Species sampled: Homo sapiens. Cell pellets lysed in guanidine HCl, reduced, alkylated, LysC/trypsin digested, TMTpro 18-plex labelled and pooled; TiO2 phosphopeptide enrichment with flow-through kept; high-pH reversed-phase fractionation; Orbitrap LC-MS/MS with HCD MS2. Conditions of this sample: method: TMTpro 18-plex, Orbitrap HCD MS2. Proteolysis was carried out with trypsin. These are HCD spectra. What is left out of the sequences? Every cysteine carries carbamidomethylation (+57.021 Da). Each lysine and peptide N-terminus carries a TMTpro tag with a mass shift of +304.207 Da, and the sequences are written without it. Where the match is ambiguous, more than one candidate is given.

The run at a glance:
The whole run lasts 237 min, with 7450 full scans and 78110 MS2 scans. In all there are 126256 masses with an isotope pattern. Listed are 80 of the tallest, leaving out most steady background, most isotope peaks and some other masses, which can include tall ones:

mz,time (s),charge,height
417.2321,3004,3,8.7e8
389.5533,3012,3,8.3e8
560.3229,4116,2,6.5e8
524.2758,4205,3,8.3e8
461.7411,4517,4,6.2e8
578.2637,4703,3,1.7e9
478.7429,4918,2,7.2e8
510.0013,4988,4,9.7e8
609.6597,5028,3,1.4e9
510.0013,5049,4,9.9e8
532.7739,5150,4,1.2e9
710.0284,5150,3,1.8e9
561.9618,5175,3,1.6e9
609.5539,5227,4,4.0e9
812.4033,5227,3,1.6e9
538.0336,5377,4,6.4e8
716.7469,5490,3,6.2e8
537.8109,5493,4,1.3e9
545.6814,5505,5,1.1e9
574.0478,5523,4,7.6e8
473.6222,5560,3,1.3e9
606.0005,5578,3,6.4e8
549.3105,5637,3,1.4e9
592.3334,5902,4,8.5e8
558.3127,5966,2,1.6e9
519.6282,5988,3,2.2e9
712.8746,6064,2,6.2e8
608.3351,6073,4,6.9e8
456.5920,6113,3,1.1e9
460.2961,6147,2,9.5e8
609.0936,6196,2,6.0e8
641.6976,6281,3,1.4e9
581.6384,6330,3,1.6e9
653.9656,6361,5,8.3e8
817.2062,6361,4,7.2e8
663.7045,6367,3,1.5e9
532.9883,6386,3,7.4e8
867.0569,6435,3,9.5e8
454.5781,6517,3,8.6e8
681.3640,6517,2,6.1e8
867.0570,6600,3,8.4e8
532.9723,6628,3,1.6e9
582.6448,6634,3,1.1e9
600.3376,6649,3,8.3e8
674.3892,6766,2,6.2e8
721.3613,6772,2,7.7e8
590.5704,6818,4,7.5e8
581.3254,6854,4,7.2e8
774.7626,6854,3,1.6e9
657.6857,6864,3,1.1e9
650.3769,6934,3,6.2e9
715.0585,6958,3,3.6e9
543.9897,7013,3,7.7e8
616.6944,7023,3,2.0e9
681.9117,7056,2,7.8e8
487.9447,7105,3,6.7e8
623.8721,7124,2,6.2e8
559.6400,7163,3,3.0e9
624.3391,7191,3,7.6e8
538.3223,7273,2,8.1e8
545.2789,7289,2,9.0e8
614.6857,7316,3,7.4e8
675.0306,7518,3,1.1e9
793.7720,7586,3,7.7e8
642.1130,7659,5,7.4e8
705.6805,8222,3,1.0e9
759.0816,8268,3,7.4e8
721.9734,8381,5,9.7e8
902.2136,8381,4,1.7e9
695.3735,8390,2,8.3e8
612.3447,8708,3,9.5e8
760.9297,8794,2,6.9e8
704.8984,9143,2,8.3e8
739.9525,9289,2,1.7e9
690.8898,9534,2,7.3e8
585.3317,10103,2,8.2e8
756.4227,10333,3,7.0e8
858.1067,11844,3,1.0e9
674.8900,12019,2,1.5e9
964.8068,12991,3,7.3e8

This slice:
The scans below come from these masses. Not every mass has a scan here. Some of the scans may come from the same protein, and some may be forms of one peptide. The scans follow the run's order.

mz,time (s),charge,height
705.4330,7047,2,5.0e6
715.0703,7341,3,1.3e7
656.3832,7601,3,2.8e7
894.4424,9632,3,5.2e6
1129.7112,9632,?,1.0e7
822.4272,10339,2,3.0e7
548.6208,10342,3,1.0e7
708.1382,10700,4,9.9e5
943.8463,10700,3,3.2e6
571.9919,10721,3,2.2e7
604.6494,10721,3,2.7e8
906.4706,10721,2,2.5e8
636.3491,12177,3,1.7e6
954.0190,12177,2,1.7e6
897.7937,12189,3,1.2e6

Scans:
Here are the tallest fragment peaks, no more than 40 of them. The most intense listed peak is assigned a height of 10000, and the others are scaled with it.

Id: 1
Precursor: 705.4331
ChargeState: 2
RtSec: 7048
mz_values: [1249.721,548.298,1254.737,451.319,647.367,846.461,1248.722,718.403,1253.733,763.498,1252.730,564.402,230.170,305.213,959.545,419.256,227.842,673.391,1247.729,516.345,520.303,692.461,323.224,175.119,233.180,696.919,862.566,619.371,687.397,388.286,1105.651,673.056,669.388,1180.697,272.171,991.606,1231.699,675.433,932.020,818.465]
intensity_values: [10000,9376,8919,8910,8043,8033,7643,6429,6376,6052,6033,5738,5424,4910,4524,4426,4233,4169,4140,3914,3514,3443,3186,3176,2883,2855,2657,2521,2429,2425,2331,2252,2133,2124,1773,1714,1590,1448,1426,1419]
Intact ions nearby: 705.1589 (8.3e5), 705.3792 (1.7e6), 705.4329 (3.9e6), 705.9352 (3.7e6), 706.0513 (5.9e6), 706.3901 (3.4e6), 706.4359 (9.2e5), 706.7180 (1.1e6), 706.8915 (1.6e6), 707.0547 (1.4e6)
Interpretation: NEVAQLK (prob. 0.99)
Fragment annotation:
  548.298 b2
  451.319 y1
  647.367 b3
  846.461 b5
  718.403 b4
  763.498 y4
  564.402 y2
  305.213 cleaved tag
  959.545 b6
  419.256 b1
  520.303 a2
  692.461 y3
  696.919 precursor-NH3++
  862.566 y5
  619.371 a3
  991.606 y6
  675.433 y3-NH3
  818.465 a5

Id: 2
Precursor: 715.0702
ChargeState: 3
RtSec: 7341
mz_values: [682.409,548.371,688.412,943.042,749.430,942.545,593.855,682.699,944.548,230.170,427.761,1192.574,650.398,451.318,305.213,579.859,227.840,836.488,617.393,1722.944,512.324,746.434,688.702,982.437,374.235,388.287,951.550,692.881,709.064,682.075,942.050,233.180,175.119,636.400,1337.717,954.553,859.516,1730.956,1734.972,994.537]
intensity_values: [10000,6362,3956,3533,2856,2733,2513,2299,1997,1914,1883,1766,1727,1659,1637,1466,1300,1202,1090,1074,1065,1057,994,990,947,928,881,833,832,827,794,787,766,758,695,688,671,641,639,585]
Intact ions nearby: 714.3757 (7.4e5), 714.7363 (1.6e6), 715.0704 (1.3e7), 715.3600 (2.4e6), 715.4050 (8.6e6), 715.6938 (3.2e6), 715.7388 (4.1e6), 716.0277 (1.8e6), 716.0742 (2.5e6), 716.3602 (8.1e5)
Interpretation: KTQGYLES(ph)PK (prob. 0.99)
Fragment annotation:
  682.409 precursor-H3PO4+++
  548.371 y2
  749.430 b8-H3PO4++
  593.855 b5++
  650.398 b6++
  451.318 y1
  305.213 cleaved tag
  617.393 y3-H3PO4
  512.324 b4++
  746.434 y4-H3PO4
  709.064 precursor-H2O+++
  859.516 y5-H3PO4

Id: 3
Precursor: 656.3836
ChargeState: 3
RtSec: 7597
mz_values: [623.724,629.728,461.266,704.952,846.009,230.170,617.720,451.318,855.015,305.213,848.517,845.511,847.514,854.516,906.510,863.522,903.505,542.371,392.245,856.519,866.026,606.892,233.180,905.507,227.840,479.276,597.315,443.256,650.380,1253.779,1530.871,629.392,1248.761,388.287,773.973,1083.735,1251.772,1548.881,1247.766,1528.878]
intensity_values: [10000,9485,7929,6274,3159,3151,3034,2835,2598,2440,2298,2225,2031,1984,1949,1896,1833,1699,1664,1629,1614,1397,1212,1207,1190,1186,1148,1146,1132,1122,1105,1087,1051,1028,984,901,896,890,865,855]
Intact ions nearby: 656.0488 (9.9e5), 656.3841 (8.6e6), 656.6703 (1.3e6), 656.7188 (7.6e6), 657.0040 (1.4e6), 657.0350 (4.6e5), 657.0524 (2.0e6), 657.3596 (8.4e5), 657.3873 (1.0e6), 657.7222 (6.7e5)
Interpretation: SS(ph)PVESLKK (prob. 0.99)
Fragment annotation:
  623.724 precursor-H3PO4+++
  461.266 b2-H3PO4
  704.952 y7++
  451.318 y1
  305.213 cleaved tag
  542.371 y4++
  392.245 b1
  606.892 y5++
  650.380 precursor-H2O+++
  1083.735 y4

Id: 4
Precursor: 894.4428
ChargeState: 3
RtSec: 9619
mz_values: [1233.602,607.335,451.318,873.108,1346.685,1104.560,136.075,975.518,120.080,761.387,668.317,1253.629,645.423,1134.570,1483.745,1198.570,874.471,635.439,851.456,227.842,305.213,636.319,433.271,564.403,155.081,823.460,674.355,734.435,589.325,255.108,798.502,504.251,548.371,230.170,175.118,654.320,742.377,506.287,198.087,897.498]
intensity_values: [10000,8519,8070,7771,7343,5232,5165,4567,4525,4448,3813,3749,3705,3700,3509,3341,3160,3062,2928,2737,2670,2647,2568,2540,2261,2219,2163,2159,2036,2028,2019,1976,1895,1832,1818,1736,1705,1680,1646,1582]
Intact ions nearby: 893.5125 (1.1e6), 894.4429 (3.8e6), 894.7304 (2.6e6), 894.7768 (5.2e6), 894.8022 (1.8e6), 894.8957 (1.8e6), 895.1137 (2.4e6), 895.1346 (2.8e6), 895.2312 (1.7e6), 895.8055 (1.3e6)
Interpretation: NSTPFM(ox)AEHLEETLSAVTNNR (prob. 0.99)
Fragment annotation:
  1233.602 y11
  607.335 b3
  873.108 precursor-CH4SO+++
  1346.685 y12
  1104.560 y10
  975.518 y9
  120.080 imm(F)
  761.387 y7
  668.317 b9++
  1134.570 b8-CH4SO
  1483.745 y13
  1198.570 b8
  874.471 y8
  851.456 b5
  305.213 cleaved tag
  823.460 a5
  674.355 y6
  589.325 b3-H2O
  504.251 y4
  175.118 y1
  742.377 y13++
  506.287 b2

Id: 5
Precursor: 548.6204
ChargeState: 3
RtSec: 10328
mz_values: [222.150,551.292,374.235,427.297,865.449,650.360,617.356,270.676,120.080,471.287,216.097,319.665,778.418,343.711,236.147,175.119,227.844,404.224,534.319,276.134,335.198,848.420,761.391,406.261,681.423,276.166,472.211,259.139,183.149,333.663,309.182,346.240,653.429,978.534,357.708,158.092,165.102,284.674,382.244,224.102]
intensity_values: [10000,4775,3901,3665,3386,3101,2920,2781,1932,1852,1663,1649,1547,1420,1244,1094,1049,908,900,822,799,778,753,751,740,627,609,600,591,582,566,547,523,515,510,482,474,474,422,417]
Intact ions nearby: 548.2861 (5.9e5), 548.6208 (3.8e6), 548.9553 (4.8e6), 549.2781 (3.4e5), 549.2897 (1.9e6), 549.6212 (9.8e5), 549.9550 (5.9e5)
Interpretation: S(ph)PPLSQVFQTR (prob. 0.99)
Fragment annotation:
  551.292 y4
  865.449 y7
  650.360 y5
  120.080 imm(F)
  471.287 b2-H3PO4
  778.418 y6
  175.119 y1
  404.224 y3
  848.420 b5-H2O
  761.391 b4-H2O
  681.423 b4-H3PO4
  276.166 y2
  472.211 b1
  259.139 y2-NH3
  978.534 y8
  158.092 y1-NH3

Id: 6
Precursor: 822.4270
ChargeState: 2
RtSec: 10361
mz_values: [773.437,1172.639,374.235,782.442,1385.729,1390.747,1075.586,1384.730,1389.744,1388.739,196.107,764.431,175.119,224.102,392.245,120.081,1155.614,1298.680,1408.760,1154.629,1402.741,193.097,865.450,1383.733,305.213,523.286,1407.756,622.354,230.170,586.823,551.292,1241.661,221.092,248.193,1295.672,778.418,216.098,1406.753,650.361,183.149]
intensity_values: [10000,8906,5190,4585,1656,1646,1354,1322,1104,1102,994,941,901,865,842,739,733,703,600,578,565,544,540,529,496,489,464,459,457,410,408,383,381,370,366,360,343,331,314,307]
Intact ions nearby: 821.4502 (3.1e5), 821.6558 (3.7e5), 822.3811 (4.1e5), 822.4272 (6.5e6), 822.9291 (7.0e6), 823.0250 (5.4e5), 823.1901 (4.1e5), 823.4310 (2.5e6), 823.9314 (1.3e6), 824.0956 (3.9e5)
The same neutral mass as scan 5, at another charge. The peaks in common include scan 5's y1, y4, y5, y6 and y7.
Interpretation: S(ph)PPLSQVFQTR (prob. 0.99)
Fragment annotation:
  773.437 precursor-H3PO4++
  1172.639 y10
  1075.586 y9
  175.119 y1
  120.081 imm(F)
  1155.614 y10-NH3
  1154.629 y10-H2O
  865.450 y7
  305.213 cleaved tag
  523.286 int PPLSQ
  622.354 int PPLSQV
  586.823 y10++
  551.292 y4
  778.418 y6
  216.098 int SQ
  650.361 y5

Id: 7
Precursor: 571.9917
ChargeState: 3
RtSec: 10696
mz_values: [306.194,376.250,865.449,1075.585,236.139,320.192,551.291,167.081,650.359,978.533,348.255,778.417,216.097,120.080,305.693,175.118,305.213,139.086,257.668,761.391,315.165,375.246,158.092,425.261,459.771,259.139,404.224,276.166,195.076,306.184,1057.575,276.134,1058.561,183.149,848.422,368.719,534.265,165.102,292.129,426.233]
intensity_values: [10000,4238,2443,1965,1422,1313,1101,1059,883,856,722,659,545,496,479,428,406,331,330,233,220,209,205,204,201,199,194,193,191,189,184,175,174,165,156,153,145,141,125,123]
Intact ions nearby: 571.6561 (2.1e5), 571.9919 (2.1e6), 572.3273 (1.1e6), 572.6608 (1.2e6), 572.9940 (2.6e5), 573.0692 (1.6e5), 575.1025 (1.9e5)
Compared with scan 6, this peptide measures about 70.11 Da heavier. The peaks in common include scan 6's y1, y4, y5, y6, y7 and y9.
Interpretation: APS(-h2o)PPLSQVFQTR (prob. 0.85) or anything else (prob. 0.15)
Fragment annotation:
  376.250 b1
  865.449 y7
  1075.585 y9
  551.291 y4
  167.081 int PS(-h2o)
  650.359 y5
  978.533 y8
  348.255 a1
  778.417 y6
  216.097 int SQ
  120.080 imm(F)
  175.118 y1
  305.213 cleaved tag
  139.086 int PS(-h2o)-CO
  761.391 y6-NH3
  315.165 int SQV
  158.092 y1-NH3
  259.139 y2-NH3
  404.224 y3
  276.166 y2
  1057.575 y9-H2O
  276.134 int FQ
  1058.561 y9-NH3
  848.422 y7-NH3
  534.265 y4-NH3
  426.233 int PLSQ

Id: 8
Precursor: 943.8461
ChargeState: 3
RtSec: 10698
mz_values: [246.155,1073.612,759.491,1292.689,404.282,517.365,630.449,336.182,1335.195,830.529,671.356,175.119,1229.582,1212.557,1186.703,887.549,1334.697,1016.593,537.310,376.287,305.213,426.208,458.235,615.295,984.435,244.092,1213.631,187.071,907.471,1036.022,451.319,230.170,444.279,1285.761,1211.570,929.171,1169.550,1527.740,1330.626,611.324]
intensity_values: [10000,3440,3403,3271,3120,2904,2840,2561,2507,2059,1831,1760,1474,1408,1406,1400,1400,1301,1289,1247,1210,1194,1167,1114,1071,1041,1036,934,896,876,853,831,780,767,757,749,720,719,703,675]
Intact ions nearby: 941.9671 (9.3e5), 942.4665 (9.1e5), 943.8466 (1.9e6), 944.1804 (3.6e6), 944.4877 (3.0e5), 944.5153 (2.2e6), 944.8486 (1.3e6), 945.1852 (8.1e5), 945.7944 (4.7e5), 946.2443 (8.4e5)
Interpretation: VLLEAGEGLVTITPTTGSDGRPDAR (prob. 0.99)
Fragment annotation:
  246.155 y2
  1073.612 b8
  759.491 b4
  1292.689 b23++
  404.282 b1
  517.365 b2
  630.449 b3
  336.182 y6++
  830.529 b5
  671.356 y6
  175.119 y1
  1229.582 y12
  1212.557 y12-NH3
  1186.703 b9
  887.549 b6
  1016.593 b7
  376.287 a1
  305.213 cleaved tag
  426.208 int DGRP
  458.235 y4
  615.295 y12++
  244.092 int GEG
  1213.631 y24++
  187.071 int GE
  907.471 y18++
  1036.022 y21++
  1285.761 b10
  1211.570 y12-H2O
  1527.740 y15-NH3
  1330.626 y13

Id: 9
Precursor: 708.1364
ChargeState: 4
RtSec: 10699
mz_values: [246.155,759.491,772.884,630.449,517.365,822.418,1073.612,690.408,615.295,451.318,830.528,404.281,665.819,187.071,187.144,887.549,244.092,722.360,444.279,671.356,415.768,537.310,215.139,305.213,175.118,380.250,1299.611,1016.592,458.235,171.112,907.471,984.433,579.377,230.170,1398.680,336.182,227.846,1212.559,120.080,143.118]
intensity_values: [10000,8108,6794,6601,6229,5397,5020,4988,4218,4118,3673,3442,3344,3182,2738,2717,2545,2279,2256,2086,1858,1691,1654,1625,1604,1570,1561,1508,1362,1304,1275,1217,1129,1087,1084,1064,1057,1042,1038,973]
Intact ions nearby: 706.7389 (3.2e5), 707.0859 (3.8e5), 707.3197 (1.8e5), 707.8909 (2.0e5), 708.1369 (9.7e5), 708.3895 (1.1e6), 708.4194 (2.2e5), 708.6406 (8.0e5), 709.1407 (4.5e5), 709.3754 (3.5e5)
The same neutral mass as scan 8, in a different charge state and at about the same time. Shared peaks include scan 8's b8, y1, y2, y4, y6, y6++, y12++ and y18++.
Interpretation: VLLEAGEGLVTITPTTGSDGRPDAR (prob. 0.99)
Fragment annotation:
  246.155 y2
  759.491 b4
  772.884 y15++
  630.449 b3
  517.365 b2
  822.418 y16++
  1073.612 b8
  615.295 y12++
  830.528 b5
  404.281 b1
  665.819 y13++
  187.071 int GE
  187.144 int TI-CO
  887.549 b6
  244.092 int GEG
  722.360 y14++
  671.356 y6
  215.139 int TI
  305.213 cleaved tag
  175.118 y1
  1016.592 b7
  458.235 y4
  171.112 int GL
  907.471 y18++
  336.182 y6++
  1212.559 y12-NH3
  143.118 int GL-CO

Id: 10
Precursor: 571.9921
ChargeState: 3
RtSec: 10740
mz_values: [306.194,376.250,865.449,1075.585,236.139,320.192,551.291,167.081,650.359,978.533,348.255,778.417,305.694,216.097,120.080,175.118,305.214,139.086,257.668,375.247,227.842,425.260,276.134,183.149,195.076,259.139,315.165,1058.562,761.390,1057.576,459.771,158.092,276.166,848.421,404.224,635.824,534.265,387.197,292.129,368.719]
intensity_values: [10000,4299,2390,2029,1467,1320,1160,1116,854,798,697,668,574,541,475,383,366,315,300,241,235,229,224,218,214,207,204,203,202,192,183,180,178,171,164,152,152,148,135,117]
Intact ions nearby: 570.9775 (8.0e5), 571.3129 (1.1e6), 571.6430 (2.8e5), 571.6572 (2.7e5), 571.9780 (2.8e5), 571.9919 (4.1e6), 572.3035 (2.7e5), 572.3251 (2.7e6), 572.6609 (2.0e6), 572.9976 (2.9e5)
Same precursor as scan 7. Shared peaks include scan 7's y2, y3, y4, y5, y6, y7, y8 and y9.
Interpretation: APS(-h2o)PPLSQVFQTR (prob. 0.85) or anything else (prob. 0.15)
Fragment annotation:
  376.250 b1
  865.449 y7
  1075.585 y9
  551.291 y4
  167.081 int PS(-h2o)
  650.359 y5
  978.533 y8
  348.255 a1
  778.417 y6
  216.097 int SQ
  120.080 imm(F)
  175.118 y1
  305.214 cleaved tag
  139.086 int PS(-h2o)-CO
  276.134 int FQ
  259.139 y2-NH3
  315.165 int SQV
  1058.562 y9-NH3
  761.390 y6-NH3
  1057.576 y9-H2O
  158.092 y1-NH3
  276.166 y2
  848.421 y7-NH3
  404.224 y3
  534.265 y4-NH3
  387.197 y3-NH3

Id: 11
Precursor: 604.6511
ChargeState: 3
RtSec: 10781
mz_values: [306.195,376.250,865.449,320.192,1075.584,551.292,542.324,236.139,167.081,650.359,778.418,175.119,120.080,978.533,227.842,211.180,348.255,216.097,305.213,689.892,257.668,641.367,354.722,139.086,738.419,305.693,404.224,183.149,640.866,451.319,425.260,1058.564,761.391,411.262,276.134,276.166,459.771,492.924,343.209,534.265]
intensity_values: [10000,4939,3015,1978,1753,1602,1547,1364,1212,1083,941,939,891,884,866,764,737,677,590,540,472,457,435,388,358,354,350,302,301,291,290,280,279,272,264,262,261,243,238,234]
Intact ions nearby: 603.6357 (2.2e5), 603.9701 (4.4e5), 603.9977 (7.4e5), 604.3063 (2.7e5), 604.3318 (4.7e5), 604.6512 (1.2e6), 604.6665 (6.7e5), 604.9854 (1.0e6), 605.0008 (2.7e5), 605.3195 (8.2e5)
Against scan 6, the neutral mass is about 168.09 Da heavier. Recurring here: that scan's y1, y4, y5, y6, y7 and y9.
Interpretation: APS(ph)PPLSQVFQTR (prob. 0.99)
Fragment annotation:
  376.250 b1
  865.449 y7
  1075.584 y9
  551.292 y4
  542.324 b3-H3PO4
  650.359 y5
  778.418 y6
  175.119 y1
  120.080 imm(F)
  978.533 y8
  348.255 a1
  216.097 int SQ
  305.213 cleaved tag
  404.224 y3
  1058.564 y9-NH3
  761.391 y6-NH3
  276.134 int FQ
  276.166 y2
  534.265 y4-NH3

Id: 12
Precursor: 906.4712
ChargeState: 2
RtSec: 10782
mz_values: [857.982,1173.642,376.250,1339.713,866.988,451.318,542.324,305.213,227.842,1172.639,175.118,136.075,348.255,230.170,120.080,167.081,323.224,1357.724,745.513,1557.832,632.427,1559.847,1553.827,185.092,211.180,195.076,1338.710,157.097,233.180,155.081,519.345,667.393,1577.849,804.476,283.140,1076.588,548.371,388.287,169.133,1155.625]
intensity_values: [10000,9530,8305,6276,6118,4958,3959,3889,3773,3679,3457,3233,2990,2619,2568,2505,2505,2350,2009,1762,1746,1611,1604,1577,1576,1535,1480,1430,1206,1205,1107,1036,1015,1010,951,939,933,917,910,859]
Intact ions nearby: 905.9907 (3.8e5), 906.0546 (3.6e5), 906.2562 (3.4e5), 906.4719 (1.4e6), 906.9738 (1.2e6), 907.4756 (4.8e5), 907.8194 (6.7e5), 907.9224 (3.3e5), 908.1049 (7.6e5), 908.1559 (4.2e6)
Interpretation: APS(ph)PPLSQVFQTR (prob. 0.90)
Fragment annotation:
  376.250 b1
  542.324 b3-H3PO4
  305.213 cleaved tag
  1172.639 y10
  175.118 y1
  348.255 a1
  120.080 imm(F)
  1338.710 y12-H3PO4
  1155.625 y10-NH3

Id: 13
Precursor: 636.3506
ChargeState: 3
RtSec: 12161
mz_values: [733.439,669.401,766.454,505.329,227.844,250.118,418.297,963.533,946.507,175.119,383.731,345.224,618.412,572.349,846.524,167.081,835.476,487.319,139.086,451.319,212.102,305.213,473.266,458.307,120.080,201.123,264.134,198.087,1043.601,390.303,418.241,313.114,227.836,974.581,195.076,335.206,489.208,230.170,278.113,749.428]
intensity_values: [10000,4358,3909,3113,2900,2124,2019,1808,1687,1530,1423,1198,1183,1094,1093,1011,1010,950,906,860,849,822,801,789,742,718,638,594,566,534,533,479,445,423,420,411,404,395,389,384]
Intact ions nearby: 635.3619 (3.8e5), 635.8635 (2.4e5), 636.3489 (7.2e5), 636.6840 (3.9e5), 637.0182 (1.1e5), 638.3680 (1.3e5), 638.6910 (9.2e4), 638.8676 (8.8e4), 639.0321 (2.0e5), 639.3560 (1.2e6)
Interpretation: LSLDIQS(ph)PPNIGLR (prob. 0.99)
Fragment annotation:
  733.439 b4
  669.401 y6
  766.454 y7
  505.329 b2
  418.297 b1
  963.533 y9-H3PO4
  175.119 y1
  383.731 y7++
  345.224 y3
  618.412 b3
  572.349 y5
  846.524 b5
  835.476 y8-H3PO4
  487.319 b2-H2O
  212.102 int PN
  305.213 cleaved tag
  458.307 y4
  201.123 int SL
  1043.601 b7-H3PO4
  390.303 a1
  418.241 y8-H3PO4++
  974.581 b6
  335.206 y6++
  749.428 y7-NH3

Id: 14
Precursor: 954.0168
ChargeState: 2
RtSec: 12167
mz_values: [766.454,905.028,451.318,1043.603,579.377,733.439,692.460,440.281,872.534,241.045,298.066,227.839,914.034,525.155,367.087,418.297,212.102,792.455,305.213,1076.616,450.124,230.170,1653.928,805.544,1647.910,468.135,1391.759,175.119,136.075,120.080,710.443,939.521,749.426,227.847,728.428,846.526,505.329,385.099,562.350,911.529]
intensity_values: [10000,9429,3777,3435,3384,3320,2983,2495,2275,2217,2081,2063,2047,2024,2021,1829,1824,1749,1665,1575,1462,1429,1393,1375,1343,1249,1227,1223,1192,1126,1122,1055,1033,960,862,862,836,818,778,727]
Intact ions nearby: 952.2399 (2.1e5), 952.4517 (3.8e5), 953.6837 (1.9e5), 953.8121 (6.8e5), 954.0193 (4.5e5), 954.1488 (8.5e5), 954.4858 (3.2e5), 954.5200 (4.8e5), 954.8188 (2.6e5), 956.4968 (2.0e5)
Same neutral mass as scan 13, in a different charge state and at about the same time. The peaks in common include that scan's b1, b2, b4, b5, y1 and y7.
Interpretation: LSLDIQS(ph)PPNIGLR (prob. 0.90)
Fragment annotation:
  766.454 y7
  905.028 precursor-H3PO4++
  1043.603 b7-H3PO4
  733.439 b4
  418.297 b1
  212.102 int PN
  305.213 cleaved tag
  1076.616 y10-H3PO4
  1391.759 y13-H3PO4
  175.119 y1
  749.426 y7-NH3
  846.526 b5
  505.329 b2

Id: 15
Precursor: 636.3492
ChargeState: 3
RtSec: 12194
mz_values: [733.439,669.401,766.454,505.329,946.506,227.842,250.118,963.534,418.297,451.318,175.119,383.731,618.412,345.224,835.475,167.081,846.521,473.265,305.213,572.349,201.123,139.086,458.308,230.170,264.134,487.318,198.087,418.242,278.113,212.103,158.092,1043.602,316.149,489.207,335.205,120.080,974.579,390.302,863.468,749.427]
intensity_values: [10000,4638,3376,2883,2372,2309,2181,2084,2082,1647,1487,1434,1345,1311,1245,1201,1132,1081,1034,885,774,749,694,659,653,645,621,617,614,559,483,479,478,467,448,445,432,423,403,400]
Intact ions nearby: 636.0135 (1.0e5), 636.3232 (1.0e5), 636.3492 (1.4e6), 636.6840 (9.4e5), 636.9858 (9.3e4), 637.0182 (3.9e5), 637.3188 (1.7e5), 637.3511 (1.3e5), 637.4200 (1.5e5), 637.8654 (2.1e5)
The same precursor as scan 13. Recurring here: that scan's y1, y3, y4, y5, y6, y6++, y7 and y7++.
Interpretation: LSLDIQS(ph)PPNIGLR (prob. 0.99)
Fragment annotation:
  733.439 b4
  669.401 y6
  766.454 y7
  505.329 b2
  963.534 y9-H3PO4
  418.297 b1
  175.119 y1
  383.731 y7++
  618.412 b3
  345.224 y3
  835.475 y8-H3PO4
  846.521 b5
  305.213 cleaved tag
  572.349 y5
  201.123 int SL
  458.308 y4
  487.318 b2-H2O
  418.242 y8-H3PO4++
  212.103 int PN
  158.092 y1-NH3
  1043.602 b7-H3PO4
  316.149 int SLD
  335.205 y6++
  974.579 b6
  390.302 a1
  749.427 y7-NH3

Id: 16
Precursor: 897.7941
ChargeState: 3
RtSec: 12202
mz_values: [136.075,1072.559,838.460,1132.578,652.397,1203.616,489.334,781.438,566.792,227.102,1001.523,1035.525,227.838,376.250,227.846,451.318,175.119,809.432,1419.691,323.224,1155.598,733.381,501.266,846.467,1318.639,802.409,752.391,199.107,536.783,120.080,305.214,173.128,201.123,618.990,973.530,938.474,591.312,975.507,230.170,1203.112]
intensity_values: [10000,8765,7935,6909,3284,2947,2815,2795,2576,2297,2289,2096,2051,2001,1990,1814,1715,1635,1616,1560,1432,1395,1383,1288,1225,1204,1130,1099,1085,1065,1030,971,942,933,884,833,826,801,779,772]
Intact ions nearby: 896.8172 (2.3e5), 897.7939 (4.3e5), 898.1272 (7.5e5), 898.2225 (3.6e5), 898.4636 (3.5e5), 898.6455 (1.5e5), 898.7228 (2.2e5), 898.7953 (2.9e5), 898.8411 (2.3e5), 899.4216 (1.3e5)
Interpretation: ALYEGYATVTDAPPECFLTLR (prob. 0.99)
Fragment annotation:
  136.075 imm(Y)
  1072.559 b7
  838.460 b5
  1132.578 y9
  652.397 b3
  1203.616 y10
  489.334 b2
  781.438 b4
  566.792 y9++
  227.102 int PE
  1001.523 b6
  1035.525 y8
  376.250 b1
  175.119 y1
  809.432 y6
  1419.691 y12
  1155.598 b8-H2O
  1318.639 y11
  199.107 int PE-CO
  120.080 imm(F)
  305.214 cleaved tag
  173.128 int TV-CO
  201.123 int TV
  973.530 a6
  938.474 y7

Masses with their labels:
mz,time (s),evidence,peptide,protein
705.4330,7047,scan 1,NEVAQLK,ATF7 (or a close relative)
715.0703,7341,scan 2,KTQGYLES(ph)PK,ATF7
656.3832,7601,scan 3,SS(ph)PVESLKK,EIF4ENIF1
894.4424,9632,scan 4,NSTPFM(ox)AEHLEETLSAVTNNR,EIF4ENIF1
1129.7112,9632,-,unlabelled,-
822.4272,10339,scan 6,S(ph)PPLSQVFQTR,EIF4ENIF1
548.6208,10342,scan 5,S(ph)PPLSQVFQTR,EIF4ENIF1
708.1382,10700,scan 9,VLLEAGEGLVTITPTTGSDGRPDAR,DPP3
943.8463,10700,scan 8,VLLEAGEGLVTITPTTGSDGRPDAR,DPP3
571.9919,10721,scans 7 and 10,APS(-h2o)PPLSQVFQTR,EIF4ENIF1
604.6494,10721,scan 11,APS(ph)PPLSQVFQTR,EIF4ENIF1
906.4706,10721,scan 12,APS(ph)PPLSQVFQTR,EIF4ENIF1
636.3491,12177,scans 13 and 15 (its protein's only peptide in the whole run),LSLDIQS(ph)PPNIGLR,BRWD1 (rests on one peptide)
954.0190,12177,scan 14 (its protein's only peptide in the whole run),LSLDIQS(ph)PPNIGLR,BRWD1 (rests on one peptide)
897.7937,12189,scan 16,ALYEGYATVTDAPPECFLTLR,DPP3

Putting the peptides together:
- Scans 1 and 2: 2 peptides of Cyclic AMP-dependent transcription factor ATF-7 (ATF7, P17544). These scans cover residues 383-389 and 406-415 of its 483 residues. 1 of the peptides could also come from a close relative.
- Scans 3, 4, 5, 6, 7, 10, 11 and 12: 4 peptides of Eukaryotic translation initiation factor 4E transporter (EIF4ENIF1, Q9NRA8). These scans cover residues 77-85, 453-473 and 562-574 of its 985 residues.
- Scans 8, 9 and 16: 2 peptides of Dipeptidyl peptidase 3 (DPP3, Q9NY33). These scans cover residues 578-602 and 639-659 of its 737 residues.